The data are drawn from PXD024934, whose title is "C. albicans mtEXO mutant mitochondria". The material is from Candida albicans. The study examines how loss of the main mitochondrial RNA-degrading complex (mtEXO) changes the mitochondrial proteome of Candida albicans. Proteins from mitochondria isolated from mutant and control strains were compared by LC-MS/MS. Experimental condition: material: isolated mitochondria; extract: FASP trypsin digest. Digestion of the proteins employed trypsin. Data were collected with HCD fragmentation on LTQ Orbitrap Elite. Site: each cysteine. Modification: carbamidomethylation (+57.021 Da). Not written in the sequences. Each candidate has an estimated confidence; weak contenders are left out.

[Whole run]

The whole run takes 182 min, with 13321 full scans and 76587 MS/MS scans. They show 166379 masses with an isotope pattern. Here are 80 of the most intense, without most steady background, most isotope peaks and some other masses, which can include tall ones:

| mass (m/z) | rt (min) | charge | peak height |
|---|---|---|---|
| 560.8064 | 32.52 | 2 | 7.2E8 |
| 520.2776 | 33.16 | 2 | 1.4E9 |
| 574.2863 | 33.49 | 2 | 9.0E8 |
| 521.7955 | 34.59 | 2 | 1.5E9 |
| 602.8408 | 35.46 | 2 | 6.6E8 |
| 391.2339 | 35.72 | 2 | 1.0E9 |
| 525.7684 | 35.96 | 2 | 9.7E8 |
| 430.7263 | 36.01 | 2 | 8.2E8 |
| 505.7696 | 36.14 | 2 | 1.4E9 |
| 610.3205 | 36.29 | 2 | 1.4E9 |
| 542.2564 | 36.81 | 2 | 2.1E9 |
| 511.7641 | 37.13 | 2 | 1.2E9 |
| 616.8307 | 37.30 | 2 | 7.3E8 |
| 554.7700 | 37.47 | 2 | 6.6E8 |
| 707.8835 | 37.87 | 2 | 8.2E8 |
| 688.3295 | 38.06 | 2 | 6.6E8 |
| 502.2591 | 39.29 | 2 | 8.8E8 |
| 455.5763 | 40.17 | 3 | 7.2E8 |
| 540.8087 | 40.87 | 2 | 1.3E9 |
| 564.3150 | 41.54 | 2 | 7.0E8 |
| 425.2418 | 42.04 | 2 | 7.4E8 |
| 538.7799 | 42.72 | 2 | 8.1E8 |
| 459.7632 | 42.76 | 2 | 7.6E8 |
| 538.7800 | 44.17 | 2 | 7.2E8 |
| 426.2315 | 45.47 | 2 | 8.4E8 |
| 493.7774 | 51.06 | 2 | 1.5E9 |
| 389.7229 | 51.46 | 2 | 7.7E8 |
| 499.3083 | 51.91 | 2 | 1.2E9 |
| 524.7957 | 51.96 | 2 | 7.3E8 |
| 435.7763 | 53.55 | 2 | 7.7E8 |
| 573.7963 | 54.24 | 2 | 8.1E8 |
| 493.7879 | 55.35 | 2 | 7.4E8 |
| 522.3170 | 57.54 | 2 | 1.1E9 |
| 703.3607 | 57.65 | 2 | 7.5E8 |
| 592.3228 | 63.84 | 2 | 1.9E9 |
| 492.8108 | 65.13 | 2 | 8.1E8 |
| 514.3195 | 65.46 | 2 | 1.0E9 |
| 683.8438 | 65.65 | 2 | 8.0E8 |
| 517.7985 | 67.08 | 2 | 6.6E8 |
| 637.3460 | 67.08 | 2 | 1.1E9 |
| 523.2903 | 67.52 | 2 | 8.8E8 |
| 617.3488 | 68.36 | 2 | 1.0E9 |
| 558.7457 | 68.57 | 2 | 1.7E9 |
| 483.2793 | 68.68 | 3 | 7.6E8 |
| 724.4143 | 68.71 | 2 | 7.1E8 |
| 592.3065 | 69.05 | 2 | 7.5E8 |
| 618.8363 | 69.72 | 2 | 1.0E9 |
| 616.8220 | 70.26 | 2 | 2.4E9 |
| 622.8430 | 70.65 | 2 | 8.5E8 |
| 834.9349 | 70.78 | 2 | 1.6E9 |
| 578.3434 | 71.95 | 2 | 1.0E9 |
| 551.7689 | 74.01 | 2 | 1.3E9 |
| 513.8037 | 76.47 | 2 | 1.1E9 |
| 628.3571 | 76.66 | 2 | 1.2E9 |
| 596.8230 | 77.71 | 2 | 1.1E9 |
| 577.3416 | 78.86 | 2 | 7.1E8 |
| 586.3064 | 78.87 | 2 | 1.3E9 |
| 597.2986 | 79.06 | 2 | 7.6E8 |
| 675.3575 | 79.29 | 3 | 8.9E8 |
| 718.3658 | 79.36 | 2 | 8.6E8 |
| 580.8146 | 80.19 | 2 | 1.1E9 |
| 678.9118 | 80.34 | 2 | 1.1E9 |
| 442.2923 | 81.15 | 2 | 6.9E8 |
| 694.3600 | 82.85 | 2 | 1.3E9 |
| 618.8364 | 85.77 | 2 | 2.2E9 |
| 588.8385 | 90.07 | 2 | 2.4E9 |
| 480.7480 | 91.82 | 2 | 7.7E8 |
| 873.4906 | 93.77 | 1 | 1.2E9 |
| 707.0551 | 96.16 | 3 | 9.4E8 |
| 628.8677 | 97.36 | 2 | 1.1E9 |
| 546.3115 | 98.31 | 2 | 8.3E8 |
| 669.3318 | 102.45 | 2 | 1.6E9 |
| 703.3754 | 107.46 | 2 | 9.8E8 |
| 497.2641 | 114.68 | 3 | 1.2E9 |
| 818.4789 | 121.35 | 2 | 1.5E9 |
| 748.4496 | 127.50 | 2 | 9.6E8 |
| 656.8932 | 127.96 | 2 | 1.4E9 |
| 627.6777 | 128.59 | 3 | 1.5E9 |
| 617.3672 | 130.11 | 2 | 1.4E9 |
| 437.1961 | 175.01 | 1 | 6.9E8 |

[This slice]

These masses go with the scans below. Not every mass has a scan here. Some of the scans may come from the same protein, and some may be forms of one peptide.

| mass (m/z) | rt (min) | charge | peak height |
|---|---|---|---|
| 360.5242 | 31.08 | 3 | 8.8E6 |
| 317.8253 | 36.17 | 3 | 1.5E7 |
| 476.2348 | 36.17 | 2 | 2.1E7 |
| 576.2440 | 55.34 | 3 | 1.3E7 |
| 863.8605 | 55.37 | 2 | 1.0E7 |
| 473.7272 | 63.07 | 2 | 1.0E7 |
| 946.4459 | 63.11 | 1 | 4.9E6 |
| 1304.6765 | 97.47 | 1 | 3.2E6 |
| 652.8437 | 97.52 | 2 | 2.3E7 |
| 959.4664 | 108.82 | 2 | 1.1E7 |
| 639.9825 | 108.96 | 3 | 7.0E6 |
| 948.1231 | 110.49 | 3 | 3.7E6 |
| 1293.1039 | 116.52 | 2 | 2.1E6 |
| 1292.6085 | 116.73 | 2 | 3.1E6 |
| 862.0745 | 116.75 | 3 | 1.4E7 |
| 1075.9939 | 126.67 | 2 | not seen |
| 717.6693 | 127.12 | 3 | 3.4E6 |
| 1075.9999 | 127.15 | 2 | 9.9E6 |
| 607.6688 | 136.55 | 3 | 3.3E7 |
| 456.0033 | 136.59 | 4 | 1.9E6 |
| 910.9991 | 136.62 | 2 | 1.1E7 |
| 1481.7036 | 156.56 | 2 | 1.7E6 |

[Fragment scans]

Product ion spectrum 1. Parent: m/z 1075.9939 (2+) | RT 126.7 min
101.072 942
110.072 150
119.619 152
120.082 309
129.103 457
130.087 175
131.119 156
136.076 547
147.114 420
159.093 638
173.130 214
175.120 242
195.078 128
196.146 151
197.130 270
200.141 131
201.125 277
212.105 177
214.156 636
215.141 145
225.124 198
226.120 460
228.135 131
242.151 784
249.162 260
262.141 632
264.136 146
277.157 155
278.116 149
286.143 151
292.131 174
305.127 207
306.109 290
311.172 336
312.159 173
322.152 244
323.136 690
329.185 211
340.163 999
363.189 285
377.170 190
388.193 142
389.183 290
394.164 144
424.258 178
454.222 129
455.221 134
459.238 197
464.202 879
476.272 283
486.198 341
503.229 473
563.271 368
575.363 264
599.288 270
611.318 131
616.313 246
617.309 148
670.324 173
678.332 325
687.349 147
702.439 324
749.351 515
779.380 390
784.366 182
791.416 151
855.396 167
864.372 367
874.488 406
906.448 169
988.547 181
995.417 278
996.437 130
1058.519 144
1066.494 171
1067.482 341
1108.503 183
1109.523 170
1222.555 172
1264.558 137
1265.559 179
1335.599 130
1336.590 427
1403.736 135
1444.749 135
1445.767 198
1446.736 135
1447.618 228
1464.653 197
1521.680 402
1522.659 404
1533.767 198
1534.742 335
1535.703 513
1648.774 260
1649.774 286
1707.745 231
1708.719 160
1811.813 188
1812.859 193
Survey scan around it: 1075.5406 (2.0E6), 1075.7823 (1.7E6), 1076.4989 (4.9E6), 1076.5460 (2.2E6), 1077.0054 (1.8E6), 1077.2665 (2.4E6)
Hits:
- NPQYLAQNNLMDWVSDDK, 0.90
From: Glycolipid 2-alpha-mannosyltransferase 1 (MNT1, Q00310)
Fragment matches: immonium Q at 101.072, y1-H2O at 129.103, y1-NH3 at 130.087, immonium Y at 136.076, y1 at 147.114, immonium W at 159.093, b2-NH3 at 195.078, NL-CO internal at 200.141, b2 at 212.105, PQ internal at 226.120, NL internal at 228.135, YL-CO internal at 249.162, y2 at 262.141, QY-CO internal at 264.136, YL internal at 277.157, QY internal at 292.131, b3-H2O at 322.152, b3-NH3 at 323.136, b3 at 340.163, y3 at 377.170, PQY internal at 389.183, y4 at 464.202, b4-NH3 at 486.198, b4 at 503.229, y5 at 563.271, b5-NH3 at 599.288, b5 at 616.313, b6-NH3 at 670.324, b6 at 687.349, y6 at 749.351, y7 at 864.372, y8 at 995.417, prec-NH3 2+ at 1067.482, y9 at 1108.503, y10 at 1222.555, y11 at 1336.590, y12-NH3 at 1447.618, y12 at 1464.653, y14 at 1648.774, y14 isotope at 1649.774

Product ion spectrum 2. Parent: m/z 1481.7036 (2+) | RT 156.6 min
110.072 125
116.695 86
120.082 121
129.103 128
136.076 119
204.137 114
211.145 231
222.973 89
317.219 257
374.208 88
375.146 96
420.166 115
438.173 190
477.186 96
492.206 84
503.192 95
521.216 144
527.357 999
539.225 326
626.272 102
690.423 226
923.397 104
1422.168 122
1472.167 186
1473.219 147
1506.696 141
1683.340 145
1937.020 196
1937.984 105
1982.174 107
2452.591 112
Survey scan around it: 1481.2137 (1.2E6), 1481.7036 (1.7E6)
Hits: no reliable match

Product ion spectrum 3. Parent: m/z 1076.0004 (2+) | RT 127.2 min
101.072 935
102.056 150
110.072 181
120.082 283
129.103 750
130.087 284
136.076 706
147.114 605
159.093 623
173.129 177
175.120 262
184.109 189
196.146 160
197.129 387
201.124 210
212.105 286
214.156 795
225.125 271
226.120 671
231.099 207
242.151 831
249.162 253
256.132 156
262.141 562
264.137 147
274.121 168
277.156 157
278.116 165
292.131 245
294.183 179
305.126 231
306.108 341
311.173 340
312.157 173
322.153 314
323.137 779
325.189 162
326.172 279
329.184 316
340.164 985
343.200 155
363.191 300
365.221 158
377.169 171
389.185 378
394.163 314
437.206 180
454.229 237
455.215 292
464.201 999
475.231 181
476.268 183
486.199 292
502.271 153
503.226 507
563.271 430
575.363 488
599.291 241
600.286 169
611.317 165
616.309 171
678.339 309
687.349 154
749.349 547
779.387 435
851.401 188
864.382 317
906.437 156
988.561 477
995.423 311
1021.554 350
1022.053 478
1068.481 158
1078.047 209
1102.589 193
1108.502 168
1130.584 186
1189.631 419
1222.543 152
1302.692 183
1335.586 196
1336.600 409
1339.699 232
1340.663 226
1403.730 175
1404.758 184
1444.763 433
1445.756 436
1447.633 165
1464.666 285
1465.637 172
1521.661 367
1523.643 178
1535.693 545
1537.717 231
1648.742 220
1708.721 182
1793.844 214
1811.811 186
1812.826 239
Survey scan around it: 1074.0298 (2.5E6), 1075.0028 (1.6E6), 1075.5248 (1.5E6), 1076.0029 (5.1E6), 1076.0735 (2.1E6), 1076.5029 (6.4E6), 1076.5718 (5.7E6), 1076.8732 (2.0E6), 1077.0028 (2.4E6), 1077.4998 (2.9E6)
Same precursor as scan 1. The peaks in common include scan 1's y5, y6, y7, y8, y9, y10, y11 and y12.
Hits:
- NPQYLAQNNLMDWVSDDK, 0.99
From: Glycolipid 2-alpha-mannosyltransferase 1 (MNT1, Q00310)
Fragment matches: immonium Q at 101.072, y1-H2O at 129.103, y1-NH3 at 130.087, immonium Y at 136.076, y1 at 147.114, immonium W at 159.093, a2 at 184.109, b2 at 212.105, y2 at 262.141, b3-H2O at 322.153, b3-NH3 at 323.137, b3 at 340.164, y3 at 377.169, PQY internal at 389.185, y4 at 464.201, a4 at 475.231, b4-NH3 at 486.199, PQYL internal at 502.271, b4 at 503.226, y5 at 563.271, b5-NH3 at 599.291, b5 at 616.309, b6 at 687.349, y6 at 749.349, y7 at 864.382, y15 2+ at 906.437, y8 at 995.423, y9 at 1108.502, y10 at 1222.543, y11 at 1336.600, y12-NH3 at 1447.633, y12 at 1464.666, y13 at 1535.693, y15-H2O at 1793.844, y15 at 1811.811, y15 isotope at 1812.826

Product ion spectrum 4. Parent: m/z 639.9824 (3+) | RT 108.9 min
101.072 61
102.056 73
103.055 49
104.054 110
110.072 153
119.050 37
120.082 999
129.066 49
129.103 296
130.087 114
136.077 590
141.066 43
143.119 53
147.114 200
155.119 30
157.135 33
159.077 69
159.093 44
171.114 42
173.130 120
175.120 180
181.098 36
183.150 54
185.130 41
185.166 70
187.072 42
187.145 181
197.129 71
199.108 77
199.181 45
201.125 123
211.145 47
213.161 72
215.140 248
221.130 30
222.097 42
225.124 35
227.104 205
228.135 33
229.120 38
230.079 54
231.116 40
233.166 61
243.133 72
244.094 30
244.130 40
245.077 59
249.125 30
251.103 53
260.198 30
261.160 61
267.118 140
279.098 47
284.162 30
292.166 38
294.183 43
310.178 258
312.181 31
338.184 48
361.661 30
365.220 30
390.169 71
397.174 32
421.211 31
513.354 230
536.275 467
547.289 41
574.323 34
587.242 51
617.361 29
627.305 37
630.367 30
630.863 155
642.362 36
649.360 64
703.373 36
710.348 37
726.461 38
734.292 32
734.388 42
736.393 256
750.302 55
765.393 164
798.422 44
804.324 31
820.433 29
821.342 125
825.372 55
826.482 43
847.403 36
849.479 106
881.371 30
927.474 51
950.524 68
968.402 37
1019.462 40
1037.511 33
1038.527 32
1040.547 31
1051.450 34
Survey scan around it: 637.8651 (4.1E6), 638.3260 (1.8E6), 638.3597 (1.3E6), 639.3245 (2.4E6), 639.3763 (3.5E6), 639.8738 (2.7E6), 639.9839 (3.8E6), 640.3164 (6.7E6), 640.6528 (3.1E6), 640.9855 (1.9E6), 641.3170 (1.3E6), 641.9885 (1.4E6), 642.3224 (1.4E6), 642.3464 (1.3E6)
Hits:
- DNNKDYAFTISLPEYK, 0.99
From: Glycolipid 2-alpha-mannosyltransferase 1 (MNT1, Q00310)
Fragment matches: immonium E at 102.056, immonium F at 120.082, y1-H2O at 129.103, y1-NH3 at 130.087, immonium Y at 136.077, y1 at 147.114, b2 at 230.079, y2-H2O at 292.166, y2 at 310.178, PEY internal at 390.169, y3-H2O at 421.211, y4 at 536.275, b5 at 587.242, y5 at 649.360, y6 at 736.393, b7-NH3 at 804.324, b7 at 821.342, y7 at 849.479, y8 at 950.524, b9-H2O at 1051.450

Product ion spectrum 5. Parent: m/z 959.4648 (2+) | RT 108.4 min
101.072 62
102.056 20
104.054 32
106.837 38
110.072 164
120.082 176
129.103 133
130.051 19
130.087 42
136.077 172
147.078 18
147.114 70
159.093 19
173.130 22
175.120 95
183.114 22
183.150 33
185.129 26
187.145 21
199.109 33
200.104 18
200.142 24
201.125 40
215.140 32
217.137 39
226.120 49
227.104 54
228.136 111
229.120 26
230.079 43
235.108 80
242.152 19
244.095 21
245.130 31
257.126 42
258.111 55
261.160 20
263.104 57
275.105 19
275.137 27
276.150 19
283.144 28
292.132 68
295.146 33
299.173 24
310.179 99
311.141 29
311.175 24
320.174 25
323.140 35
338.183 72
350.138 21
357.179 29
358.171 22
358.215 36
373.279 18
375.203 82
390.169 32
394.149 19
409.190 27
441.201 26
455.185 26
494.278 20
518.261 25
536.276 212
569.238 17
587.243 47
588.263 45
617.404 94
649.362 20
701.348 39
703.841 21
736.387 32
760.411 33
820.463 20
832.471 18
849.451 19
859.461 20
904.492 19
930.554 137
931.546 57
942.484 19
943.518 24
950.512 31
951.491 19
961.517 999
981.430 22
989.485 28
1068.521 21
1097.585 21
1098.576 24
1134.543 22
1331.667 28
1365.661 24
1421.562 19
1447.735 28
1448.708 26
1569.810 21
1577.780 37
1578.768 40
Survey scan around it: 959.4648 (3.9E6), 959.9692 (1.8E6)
Same neutral mass as scan 4, in a different charge state. Shared peaks include that scan's b2, b5, y1, y2, y4, y5, y6 and y8.
Hits:
- DNNKDYAFTISLPEYK, 0.90
From: Glycolipid 2-alpha-mannosyltransferase 1 (MNT1, Q00310)
Fragment matches: immonium E at 102.056, immonium F at 120.082, y1-H2O at 129.103, y1-NH3 at 130.087, immonium Y at 136.077, y1 at 147.114, b2 at 230.079, y2 at 310.179, DYA internal at 350.138, NKD internal at 358.171, PEY internal at 390.169, b4-NH3 at 455.185, y4-H2O at 518.261, y4 at 536.276, b5-H2O at 569.238, b5 at 587.243, y5 at 649.362, y6 at 736.387, y8 at 950.512, y9 at 1097.585, y11 at 1331.667

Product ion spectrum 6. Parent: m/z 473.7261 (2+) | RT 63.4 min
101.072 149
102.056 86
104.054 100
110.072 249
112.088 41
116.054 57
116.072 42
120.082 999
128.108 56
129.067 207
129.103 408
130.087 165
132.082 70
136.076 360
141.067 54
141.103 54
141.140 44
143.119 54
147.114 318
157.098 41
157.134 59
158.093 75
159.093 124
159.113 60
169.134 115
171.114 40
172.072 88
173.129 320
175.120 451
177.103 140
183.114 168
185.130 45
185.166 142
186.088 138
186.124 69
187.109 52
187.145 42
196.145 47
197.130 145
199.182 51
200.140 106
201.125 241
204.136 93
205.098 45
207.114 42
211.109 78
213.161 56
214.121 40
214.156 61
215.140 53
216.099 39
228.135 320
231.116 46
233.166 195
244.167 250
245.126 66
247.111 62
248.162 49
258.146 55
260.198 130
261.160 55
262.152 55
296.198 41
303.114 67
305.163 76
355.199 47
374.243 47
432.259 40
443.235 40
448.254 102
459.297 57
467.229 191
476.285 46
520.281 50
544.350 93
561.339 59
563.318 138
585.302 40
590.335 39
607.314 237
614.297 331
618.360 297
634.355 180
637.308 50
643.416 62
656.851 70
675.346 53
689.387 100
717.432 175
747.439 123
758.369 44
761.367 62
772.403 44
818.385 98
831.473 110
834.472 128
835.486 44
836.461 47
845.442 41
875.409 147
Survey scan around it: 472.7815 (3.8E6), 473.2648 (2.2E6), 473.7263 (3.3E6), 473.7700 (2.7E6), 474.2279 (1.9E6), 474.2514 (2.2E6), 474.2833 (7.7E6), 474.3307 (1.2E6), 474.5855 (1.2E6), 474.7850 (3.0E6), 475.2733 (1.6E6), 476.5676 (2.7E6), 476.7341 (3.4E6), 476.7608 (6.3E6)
Hits:
- AGGFFYER, 0.99
From: Glycolipid 2-alpha-mannosyltransferase 1 (MNT1, Q00310)
Fragment matches: a2 at 101.072, immonium E at 102.056, immonium R-NH3 at 112.088, immonium F at 120.082, b2 at 129.067, immonium Y at 136.076, a3 at 158.093, y1 at 175.120, b3 at 186.088, y3 at 467.229, y4 at 614.297, y5 at 761.367, y6 at 818.385, y7 at 875.409

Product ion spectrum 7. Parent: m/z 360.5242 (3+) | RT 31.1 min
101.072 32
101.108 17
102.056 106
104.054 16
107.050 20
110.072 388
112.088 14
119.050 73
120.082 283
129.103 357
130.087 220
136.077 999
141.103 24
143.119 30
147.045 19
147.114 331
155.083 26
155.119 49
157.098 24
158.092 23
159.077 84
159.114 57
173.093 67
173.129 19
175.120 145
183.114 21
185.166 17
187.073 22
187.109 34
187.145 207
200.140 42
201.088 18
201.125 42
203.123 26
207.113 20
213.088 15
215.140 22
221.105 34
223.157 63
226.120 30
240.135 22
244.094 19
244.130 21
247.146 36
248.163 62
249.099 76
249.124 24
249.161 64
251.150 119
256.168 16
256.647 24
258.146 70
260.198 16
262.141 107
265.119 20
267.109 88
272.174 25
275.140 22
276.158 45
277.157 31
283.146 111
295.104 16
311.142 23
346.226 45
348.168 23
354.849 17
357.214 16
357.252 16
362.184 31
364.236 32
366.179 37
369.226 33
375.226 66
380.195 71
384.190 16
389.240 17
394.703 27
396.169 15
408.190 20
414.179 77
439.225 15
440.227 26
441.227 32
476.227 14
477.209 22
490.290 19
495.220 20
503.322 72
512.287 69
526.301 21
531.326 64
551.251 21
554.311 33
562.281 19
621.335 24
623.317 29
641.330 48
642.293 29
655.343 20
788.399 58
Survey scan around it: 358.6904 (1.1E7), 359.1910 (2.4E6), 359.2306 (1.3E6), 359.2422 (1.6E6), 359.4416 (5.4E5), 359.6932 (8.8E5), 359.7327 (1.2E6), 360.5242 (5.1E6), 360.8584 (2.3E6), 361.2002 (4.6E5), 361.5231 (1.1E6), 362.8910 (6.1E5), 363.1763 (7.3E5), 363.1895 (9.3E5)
Hits:
- KYFEHLDK, 0.99
From: Glycolipid 2-alpha-mannosyltransferase 1 (MNT1, Q00310)
Fragment matches: a1 at 101.108, immonium E at 102.056, immonium H at 110.072, immonium F at 120.082, y1-H2O at 129.103, y1-NH3 at 130.087, immonium Y at 136.077, y1 at 147.114, HL-CO internal at 223.157, y2-H2O at 244.130, EH-H2O internal at 249.099, HL internal at 251.150, y4 2+ at 256.647, y2 at 262.141, EH internal at 267.109, b2-NH3 at 275.140, YF-CO internal at 283.146, YF internal at 311.142, prec-NH3 3+ at 354.849, y3-H2O at 357.214, EHL-H2O internal at 362.184, HLD internal at 366.179, y3 at 375.226, EHL internal at 380.195, y6 2+ at 394.703, FEH-H2O internal at 396.169, FEH internal at 414.179, EHLD internal at 495.220, y4 at 512.287, b4-NH3 at 551.251, y5-H2O at 623.317, y5 at 641.330, y6 at 788.399

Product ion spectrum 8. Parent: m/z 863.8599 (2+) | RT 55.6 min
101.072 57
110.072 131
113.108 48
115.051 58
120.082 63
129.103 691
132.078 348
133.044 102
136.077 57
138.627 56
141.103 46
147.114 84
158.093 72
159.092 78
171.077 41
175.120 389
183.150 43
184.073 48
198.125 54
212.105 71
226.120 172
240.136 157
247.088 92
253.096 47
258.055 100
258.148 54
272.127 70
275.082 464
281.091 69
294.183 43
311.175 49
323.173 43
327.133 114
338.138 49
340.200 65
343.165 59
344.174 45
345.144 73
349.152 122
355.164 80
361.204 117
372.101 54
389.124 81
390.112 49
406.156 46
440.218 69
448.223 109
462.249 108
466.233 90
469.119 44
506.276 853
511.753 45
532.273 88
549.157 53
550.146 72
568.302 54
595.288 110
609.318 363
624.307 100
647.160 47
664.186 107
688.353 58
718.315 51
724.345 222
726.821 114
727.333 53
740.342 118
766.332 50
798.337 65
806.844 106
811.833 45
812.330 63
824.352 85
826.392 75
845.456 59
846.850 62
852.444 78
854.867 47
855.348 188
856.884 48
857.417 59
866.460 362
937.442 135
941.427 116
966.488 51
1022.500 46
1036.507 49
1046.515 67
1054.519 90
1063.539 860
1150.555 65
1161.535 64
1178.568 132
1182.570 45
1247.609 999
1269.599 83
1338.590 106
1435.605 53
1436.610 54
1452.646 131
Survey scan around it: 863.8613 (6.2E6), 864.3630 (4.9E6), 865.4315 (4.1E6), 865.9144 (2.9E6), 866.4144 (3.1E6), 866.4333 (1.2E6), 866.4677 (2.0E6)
Hits:
- NCNCDPNKDFTWR, 0.99
From: Glycolipid 2-alpha-mannosyltransferase 1 (MNT1, Q00310)
Fragment matches: immonium F at 120.082, immonium C(cam) at 133.044, y1-NH3 at 158.093, immonium W at 159.092, y1 at 175.120, a2 at 247.088, b2-NH3 at 258.055, b2 at 275.082, DPN internal at 327.133, PNK internal at 340.200, y2-NH3 at 344.174, y2 at 361.204, b3-NH3 at 372.101, b3 at 389.124, NCD internal at 390.112, y3 at 462.249, y8 2+ at 532.273, b4 at 549.157, CNCD internal at 550.146, y4 at 609.318, b5-NH3 at 647.160, b5 at 664.186, y11-NH3 2+ at 718.315, y5 at 724.345, y11 2+ at 726.821, y12-NH3 2+ at 798.337, y12 2+ at 806.844, y6 at 852.444, prec-H2O 2+ at 854.867, prec-NH3 2+ at 855.348, y7 at 966.488, y8-NH3 at 1046.515, y8 at 1063.539, y9-NH3 at 1161.535, y9 at 1178.568, y10 at 1338.590, y11-NH3 at 1435.605, y11-NH3 isotope at 1436.610, y11 at 1452.646

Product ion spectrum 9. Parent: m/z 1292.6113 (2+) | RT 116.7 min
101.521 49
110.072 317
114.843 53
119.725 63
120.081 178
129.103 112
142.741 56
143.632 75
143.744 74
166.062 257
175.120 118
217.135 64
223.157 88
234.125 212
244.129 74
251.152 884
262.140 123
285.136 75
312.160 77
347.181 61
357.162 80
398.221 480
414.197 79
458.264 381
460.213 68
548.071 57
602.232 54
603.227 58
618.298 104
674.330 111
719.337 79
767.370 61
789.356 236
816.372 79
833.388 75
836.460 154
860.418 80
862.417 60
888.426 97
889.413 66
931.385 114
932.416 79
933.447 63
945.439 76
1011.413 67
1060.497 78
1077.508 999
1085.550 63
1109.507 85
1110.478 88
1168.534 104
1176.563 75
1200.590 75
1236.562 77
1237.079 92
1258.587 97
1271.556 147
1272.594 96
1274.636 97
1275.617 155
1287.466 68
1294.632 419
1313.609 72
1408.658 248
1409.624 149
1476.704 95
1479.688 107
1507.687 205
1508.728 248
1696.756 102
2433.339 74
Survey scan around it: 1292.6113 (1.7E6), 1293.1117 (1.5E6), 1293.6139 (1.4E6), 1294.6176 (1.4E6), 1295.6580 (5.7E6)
Hits:
- IHFFEDVGYYHVPFTNCPVDK, 0.98
From: Glycolipid 2-alpha-mannosyltransferase 1 (MNT1, Q00310)
Fragment matches: immonium H at 110.072, immonium F at 120.081, y1-H2O at 129.103, a2 at 223.157, y2-H2O at 244.129, b2 at 251.152, y2 at 262.140, HF internal at 285.136, CPV internal at 357.162, b3 at 398.221, y4 at 458.264, y5 at 618.298, b5 at 674.330, b6 at 789.356, y7 at 833.388, b7 at 888.426, y15-H2O 2+ at 889.413, b8 at 945.439, y9-NH3 at 1060.497, y9 at 1077.508, y10 at 1176.563, b10 at 1271.556, y11 at 1313.609, b11 at 1408.658, y12 at 1476.704, b12 at 1507.687, y14 at 1696.756

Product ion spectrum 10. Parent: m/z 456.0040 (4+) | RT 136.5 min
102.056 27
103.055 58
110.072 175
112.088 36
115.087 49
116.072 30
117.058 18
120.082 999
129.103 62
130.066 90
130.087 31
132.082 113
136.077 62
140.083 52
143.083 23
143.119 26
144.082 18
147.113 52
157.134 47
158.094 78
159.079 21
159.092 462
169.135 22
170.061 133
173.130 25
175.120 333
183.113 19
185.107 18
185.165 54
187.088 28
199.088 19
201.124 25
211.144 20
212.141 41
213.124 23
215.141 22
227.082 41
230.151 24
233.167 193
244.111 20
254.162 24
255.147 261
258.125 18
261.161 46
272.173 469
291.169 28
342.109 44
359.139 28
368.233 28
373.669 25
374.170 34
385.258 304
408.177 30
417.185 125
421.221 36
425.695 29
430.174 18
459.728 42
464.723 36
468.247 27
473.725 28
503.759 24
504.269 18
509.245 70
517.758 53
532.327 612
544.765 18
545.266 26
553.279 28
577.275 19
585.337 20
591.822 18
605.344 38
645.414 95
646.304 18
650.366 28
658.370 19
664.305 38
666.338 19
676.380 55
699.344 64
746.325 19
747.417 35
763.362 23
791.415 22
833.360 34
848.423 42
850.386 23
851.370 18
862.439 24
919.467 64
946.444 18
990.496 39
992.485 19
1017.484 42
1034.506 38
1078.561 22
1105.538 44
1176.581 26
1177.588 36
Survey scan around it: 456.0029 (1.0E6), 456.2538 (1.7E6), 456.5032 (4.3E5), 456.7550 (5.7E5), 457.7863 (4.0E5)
Hits:
- WGDAPVHSIAAALFLPR, 0.99
From: Glycolipid 2-alpha-mannosyltransferase 1 (MNT1, Q00310)
Fragment matches: immonium H at 110.072, immonium R-NH3 at 112.088, AA-CO internal at 115.087, immonium F at 120.082, AA internal at 143.083, y1-NH3 at 158.094, immonium W at 159.092, SI-CO internal at 173.130, y1 at 175.120, SI-H2O internal at 183.113, SI internal at 201.124, LP internal at 211.144, LF-CO internal at 233.167, b2 at 244.111, y2-H2O at 254.162, y2-NH3 at 255.147, LF internal at 261.161, y2 at 272.173, b3 at 359.139, y3-NH3 at 368.233, y3 at 385.258, PVHS internal at 421.221, b8 2+ at 425.695, b4 at 430.174, b10 2+ at 517.758, y4 at 532.327, b11 2+ at 553.279, PVHSIA internal at 605.344, y5 at 645.414, b7 at 763.362, b8 at 850.386, b10 at 1034.506, b11 at 1105.538, b12 at 1176.581, b12 isotope at 1177.588

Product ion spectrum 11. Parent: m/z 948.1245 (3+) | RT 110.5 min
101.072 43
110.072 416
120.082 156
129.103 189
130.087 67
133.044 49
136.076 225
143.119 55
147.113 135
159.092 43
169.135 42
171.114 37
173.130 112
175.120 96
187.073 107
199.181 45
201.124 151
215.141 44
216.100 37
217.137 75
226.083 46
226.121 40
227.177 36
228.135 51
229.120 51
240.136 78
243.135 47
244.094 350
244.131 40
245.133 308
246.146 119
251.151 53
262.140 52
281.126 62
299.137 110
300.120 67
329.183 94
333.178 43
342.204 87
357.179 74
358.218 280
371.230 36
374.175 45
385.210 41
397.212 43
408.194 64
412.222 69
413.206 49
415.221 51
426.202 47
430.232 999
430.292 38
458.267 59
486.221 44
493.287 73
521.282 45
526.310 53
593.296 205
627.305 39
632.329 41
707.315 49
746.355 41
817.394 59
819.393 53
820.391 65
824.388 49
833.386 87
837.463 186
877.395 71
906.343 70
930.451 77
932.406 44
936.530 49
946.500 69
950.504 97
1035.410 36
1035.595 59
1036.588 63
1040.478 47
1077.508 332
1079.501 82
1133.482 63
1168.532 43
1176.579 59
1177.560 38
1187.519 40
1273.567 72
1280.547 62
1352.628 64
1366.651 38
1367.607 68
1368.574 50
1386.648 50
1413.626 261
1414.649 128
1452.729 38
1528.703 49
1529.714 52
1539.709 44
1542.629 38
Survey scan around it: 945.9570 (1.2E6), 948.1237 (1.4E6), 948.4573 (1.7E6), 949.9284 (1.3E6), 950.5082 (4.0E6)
Hits:
- EKIHFFEDVGYYHVPFTNCPVDK picked at isotope +1, 0.90
From: Glycolipid 2-alpha-mannosyltransferase 1 (MNT1, Q00310)
Fragment matches: immonium H at 110.072, immonium F at 120.082, y1-H2O at 129.103, y1-NH3 at 130.087, immonium C(cam) at 133.044, immonium Y at 136.076, y1 at 147.113, b2-H2O at 240.136, y2-H2O at 244.131, y2 at 262.140, b3 at 371.230, y7-H2O 2+ at 408.194, y4 at 458.267, y13 2+ at 820.391, b13-H2O 2+ at 824.388, y7 at 833.386, y9 at 1077.508, y10 at 1176.579, b12 at 1528.703, b12 isotope at 1529.714

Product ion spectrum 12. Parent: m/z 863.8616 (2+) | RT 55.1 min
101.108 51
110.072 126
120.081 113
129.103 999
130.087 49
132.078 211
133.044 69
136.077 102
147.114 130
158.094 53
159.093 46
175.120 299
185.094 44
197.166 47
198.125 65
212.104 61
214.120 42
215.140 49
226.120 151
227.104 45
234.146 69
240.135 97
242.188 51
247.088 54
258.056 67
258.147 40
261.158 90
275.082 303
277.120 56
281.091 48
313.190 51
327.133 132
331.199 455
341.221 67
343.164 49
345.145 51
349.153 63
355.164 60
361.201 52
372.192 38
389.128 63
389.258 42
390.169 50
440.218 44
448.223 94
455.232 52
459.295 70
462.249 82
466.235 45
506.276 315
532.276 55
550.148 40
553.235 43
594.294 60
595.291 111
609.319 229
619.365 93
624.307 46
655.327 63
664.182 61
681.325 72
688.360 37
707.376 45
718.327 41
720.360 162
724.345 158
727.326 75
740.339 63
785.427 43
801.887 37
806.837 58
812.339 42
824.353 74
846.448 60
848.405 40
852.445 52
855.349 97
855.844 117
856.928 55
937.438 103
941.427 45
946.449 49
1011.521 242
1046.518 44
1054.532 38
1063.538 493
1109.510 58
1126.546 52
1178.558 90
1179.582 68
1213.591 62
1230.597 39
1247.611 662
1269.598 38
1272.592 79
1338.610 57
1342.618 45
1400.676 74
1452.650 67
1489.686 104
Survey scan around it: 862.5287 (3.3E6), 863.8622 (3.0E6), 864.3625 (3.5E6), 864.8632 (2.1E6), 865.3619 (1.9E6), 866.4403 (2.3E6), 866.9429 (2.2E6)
Same precursor as scan 8. Recurring here: scan 8's y5, y6, y8, y8 2+, y9, y10, y11 and y12 2+.
Hits:
- NCNCDPNKDFTWR, 0.99
From: Glycolipid 2-alpha-mannosyltransferase 1 (MNT1, Q00310)
Fragment matches: immonium K at 101.108, immonium F at 120.081, immonium C(cam) at 133.044, y1-NH3 at 158.094, immonium W at 159.093, y1 at 175.120, a2 at 247.088, b2-NH3 at 258.056, b2 at 275.082, DPN internal at 327.133, y2 at 361.201, b3 at 389.128, y3 at 462.249, y8 2+ at 532.276, y4 at 609.319, b5 at 664.182, y5 at 724.345, y12 2+ at 806.837, y6 at 852.445, prec-NH3 2+ at 855.349, prec-NH3 2+ isotope at 855.844, y8-NH3 at 1046.518, y8 at 1063.538, y9 at 1178.558, y10 at 1338.610, y11 at 1452.650

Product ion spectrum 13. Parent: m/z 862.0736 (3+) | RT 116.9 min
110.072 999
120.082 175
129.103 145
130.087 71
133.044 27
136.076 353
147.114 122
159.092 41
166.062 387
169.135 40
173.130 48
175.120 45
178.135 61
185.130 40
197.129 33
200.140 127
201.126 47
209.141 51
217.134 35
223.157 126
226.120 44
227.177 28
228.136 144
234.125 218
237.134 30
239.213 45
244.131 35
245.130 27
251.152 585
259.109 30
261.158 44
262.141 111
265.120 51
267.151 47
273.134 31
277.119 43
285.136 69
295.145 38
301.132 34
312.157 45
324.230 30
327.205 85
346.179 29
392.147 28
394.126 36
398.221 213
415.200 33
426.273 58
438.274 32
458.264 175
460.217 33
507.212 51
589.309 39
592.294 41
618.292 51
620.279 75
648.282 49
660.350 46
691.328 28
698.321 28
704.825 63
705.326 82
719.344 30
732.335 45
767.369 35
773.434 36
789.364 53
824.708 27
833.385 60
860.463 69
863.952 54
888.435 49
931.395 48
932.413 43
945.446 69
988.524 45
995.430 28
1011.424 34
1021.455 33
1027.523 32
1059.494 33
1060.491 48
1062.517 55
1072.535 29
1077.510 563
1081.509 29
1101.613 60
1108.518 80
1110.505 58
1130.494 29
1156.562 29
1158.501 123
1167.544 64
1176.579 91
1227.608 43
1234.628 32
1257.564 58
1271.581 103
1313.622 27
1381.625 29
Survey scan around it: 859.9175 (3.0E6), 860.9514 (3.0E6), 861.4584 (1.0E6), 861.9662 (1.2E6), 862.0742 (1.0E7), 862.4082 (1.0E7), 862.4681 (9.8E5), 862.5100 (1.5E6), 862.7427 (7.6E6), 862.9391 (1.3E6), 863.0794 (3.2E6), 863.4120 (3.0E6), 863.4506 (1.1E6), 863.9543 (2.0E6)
Same neutral mass as scan 9, in a different charge state and at about the same time. Recurring here: scan 9's b8, b10, y2, y4, y5, y7, y9 and y10.
Hits:
- IHFFEDVGYYHVPFTNCPVDK, 0.99
From: Glycolipid 2-alpha-mannosyltransferase 1 (MNT1, Q00310)
Fragment matches: immonium H at 110.072, immonium F at 120.082, y1-H2O at 129.103, y1-NH3 at 130.087, immonium C(cam) at 133.044, immonium Y at 136.076, y1 at 147.114, VP-CO internal at 169.135, VP internal at 197.129, HV-CO internal at 209.141, PF-CO internal at 217.134, a2 at 223.157, HV internal at 237.134, y2-H2O at 244.131, PF internal at 245.130, b2 at 251.152, FE-H2O internal at 259.109, y2 at 262.141, FF-CO internal at 267.151, YH-CO internal at 273.134, FE internal at 277.119, HF internal at 285.136, FF internal at 295.145, YH internal at 301.132, PVD internal at 312.157, PFT internal at 346.179, FED internal at 392.147, b3 at 398.221, y4 at 458.264, y5 at 618.292, b11 2+ at 704.825, b11 2+ isotope at 705.326, y6 at 732.335, b6 at 789.364, y7 at 833.385, b7 at 888.435, b8 at 945.446, y9-H2O at 1059.494, y9-NH3 at 1060.491, y9 at 1077.510, b9 at 1108.518, y19 2+ at 1167.544, y10 at 1176.579, b10 at 1271.581
Probably co-isolated: IYDDLLQSLAGQQTR, charge 2, m/z 860.95; its peaks: y1 at 175.120, b4 at 507.212, y5 at 589.309, y6 at 660.350, y7 at 773.434, y8 at 860.463, y9 at 988.524, y10 at 1101.613

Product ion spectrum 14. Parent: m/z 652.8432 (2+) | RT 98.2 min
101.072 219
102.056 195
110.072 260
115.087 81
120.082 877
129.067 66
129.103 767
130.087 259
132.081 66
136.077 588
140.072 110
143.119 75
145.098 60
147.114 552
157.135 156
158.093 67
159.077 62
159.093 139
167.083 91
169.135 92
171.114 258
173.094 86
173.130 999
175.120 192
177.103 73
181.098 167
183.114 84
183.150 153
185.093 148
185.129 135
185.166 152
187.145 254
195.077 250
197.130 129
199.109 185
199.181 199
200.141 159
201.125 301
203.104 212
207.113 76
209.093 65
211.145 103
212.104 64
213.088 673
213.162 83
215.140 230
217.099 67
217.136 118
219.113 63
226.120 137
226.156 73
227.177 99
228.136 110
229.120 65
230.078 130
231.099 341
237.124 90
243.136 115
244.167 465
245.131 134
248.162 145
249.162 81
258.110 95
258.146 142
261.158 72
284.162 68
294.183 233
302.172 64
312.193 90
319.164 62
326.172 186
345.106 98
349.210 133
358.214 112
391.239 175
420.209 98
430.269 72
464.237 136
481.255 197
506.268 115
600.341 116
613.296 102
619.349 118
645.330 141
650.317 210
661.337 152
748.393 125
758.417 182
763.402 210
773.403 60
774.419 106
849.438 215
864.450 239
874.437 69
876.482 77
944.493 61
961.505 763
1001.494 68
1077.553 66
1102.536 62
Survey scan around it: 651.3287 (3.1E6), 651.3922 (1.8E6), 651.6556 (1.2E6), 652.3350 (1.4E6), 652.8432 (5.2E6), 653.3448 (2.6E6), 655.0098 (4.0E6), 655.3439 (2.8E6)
Hits:
- ETIPTLWDTTK, 0.99
From: Glycolipid 2-alpha-mannosyltransferase 1 (MNT1, Q00310)
Fragment matches: a1 at 102.056, y1-H2O at 129.103, y1-NH3 at 130.087, y1 at 147.114, immonium W at 159.093, a2 at 203.104, b2-H2O at 213.088, b2 at 231.099, y2 at 248.162, TIP-H2O internal at 294.183, TIP internal at 312.193, b3-H2O at 326.172, y3 at 349.210, y4 at 464.237, y8 2+ at 481.255, y5 at 650.317, y6 at 763.402, y7 at 864.450, y8 at 961.505

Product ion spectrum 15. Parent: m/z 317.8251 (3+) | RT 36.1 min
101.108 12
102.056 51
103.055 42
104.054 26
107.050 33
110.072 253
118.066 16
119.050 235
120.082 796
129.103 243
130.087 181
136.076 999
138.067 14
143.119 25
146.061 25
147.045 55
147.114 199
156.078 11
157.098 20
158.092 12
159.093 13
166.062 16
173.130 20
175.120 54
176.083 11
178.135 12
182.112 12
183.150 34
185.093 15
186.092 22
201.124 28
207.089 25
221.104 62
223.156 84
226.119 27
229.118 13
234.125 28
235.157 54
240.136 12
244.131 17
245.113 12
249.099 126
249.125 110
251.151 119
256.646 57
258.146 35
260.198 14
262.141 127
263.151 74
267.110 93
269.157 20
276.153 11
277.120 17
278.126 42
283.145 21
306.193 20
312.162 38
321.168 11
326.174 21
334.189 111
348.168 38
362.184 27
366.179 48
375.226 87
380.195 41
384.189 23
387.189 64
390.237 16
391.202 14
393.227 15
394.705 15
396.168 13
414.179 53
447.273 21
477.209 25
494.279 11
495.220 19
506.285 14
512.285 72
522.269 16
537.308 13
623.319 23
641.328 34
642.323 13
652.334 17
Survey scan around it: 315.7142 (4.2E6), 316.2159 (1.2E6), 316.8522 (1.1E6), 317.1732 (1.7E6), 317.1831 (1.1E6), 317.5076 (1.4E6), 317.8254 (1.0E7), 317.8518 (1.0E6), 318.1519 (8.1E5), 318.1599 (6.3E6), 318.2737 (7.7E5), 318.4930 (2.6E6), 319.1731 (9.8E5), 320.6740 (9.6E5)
Against scan 7, this peptide measures about 128.10 Da lighter. Recurring here: that scan's y1, y2, y3, y4, y4 2+, y5 and y6 2+.
Hits:
- YFEHLDK, 0.99
From: Glycolipid 2-alpha-mannosyltransferase 1 (MNT1, Q00310)
Fragment matches: immonium K at 101.108, immonium E at 102.056, immonium H at 110.072, immonium F at 120.082, y1-H2O at 129.103, y1-NH3 at 130.087, immonium Y at 136.076, y1 at 147.114, LD-CO internal at 201.124, HL-CO internal at 223.156, LD internal at 229.118, y2-H2O at 244.131, y2-NH3 at 245.113, EH-H2O internal at 249.099, FE-CO internal at 249.125, HL internal at 251.151, y4 2+ at 256.646, y2 at 262.141, EH internal at 267.110, FE internal at 277.120, a2 at 283.145, y5-H2O 2+ at 312.162, y5 2+ at 321.168, EHL-H2O internal at 362.184, HLD internal at 366.179, y3 at 375.226, EHL internal at 380.195, y6 2+ at 394.705, FEH-H2O internal at 396.168, FEH internal at 414.179, y4-H2O at 494.279, EHLD internal at 495.220, y4 at 512.285, y5-H2O at 623.319, y5 at 641.328

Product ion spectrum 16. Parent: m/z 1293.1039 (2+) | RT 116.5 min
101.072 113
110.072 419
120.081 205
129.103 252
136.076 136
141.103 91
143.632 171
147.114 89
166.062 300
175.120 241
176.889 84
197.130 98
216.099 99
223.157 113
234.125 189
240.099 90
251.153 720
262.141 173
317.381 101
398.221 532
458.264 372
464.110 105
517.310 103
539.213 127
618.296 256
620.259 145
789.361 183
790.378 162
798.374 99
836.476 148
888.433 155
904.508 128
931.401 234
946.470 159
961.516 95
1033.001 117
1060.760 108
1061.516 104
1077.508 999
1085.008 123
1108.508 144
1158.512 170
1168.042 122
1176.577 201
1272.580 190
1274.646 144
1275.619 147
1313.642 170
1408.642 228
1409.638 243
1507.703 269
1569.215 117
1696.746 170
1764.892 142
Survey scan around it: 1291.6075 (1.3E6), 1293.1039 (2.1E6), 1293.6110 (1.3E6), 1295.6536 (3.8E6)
Hits:
- IHFFEDVGYYHVPFTNCPVDK picked at isotope +1, 0.99
From: Glycolipid 2-alpha-mannosyltransferase 1 (MNT1, Q00310)
Fragment matches: immonium H at 110.072, immonium F at 120.081, y1-H2O at 129.103, immonium Y at 136.076, y1 at 147.114, VP internal at 197.130, TN internal at 216.099, a2 at 223.157, b2 at 251.153, y2 at 262.141, b3 at 398.221, y4 at 458.264, FFED internal at 539.213, y5 at 618.296, b6 at 789.361, b7 at 888.433, y9 at 1077.508, y18-H2O 2+ at 1085.008, b9 at 1108.508, y10 at 1176.577, y11 at 1313.642, b11 at 1408.642, b11 isotope at 1409.638, b12 at 1507.703

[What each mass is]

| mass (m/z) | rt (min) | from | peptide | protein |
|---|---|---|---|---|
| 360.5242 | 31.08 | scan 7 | KYFEHLDK | MNT1 |
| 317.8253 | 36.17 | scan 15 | YFEHLDK | MNT1 |
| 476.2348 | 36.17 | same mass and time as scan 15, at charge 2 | YFEHLDK | MNT1 |
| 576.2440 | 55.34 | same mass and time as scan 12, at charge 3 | NCNCDPNKDFTWR | MNT1 |
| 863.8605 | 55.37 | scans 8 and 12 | NCNCDPNKDFTWR | MNT1 |
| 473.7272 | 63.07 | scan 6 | AGGFFYER | MNT1 |
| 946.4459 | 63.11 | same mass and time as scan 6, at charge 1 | AGGFFYER | MNT1 |
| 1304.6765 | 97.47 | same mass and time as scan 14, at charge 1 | ETIPTLWDTTK | MNT1 |
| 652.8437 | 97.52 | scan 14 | ETIPTLWDTTK | MNT1 |
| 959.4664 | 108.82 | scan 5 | DNNKDYAFTISLPEYK | MNT1 |
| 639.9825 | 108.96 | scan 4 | DNNKDYAFTISLPEYK | MNT1 |
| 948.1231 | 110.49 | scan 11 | EKIHFFEDVGYYHVPFTNCPVDK picked at isotope +1 | MNT1 |
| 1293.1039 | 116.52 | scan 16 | IHFFEDVGYYHVPFTNCPVDK picked at isotope +1 | MNT1 |
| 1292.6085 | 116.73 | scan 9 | IHFFEDVGYYHVPFTNCPVDK | MNT1 |
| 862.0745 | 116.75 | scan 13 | IHFFEDVGYYHVPFTNCPVDK | MNT1 |
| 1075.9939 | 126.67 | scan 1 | NPQYLAQNNLMDWVSDDK | MNT1 |
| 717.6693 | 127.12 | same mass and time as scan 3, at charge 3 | NPQYLAQNNLMDWVSDDK | MNT1 |
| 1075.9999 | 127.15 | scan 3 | NPQYLAQNNLMDWVSDDK | MNT1 |
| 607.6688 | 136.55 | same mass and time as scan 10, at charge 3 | WGDAPVHSIAAALFLPR | MNT1 |
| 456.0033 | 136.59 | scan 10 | WGDAPVHSIAAALFLPR | MNT1 |
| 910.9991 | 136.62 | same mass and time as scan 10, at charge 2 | WGDAPVHSIAAALFLPR | MNT1 |
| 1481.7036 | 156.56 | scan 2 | unknown | - |

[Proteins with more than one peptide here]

- Scans 1, 3, 4, 5, 6, 7, 8, 9, 10, 11, 12, 13, 14, 15 and 16: 10 peptides of Glycolipid 2-alpha-mannosyltransferase 1 (MNT1, Q00310). These scans cover residues 255-281, 287-304, 332-387 and 394-406 of its 431 residues.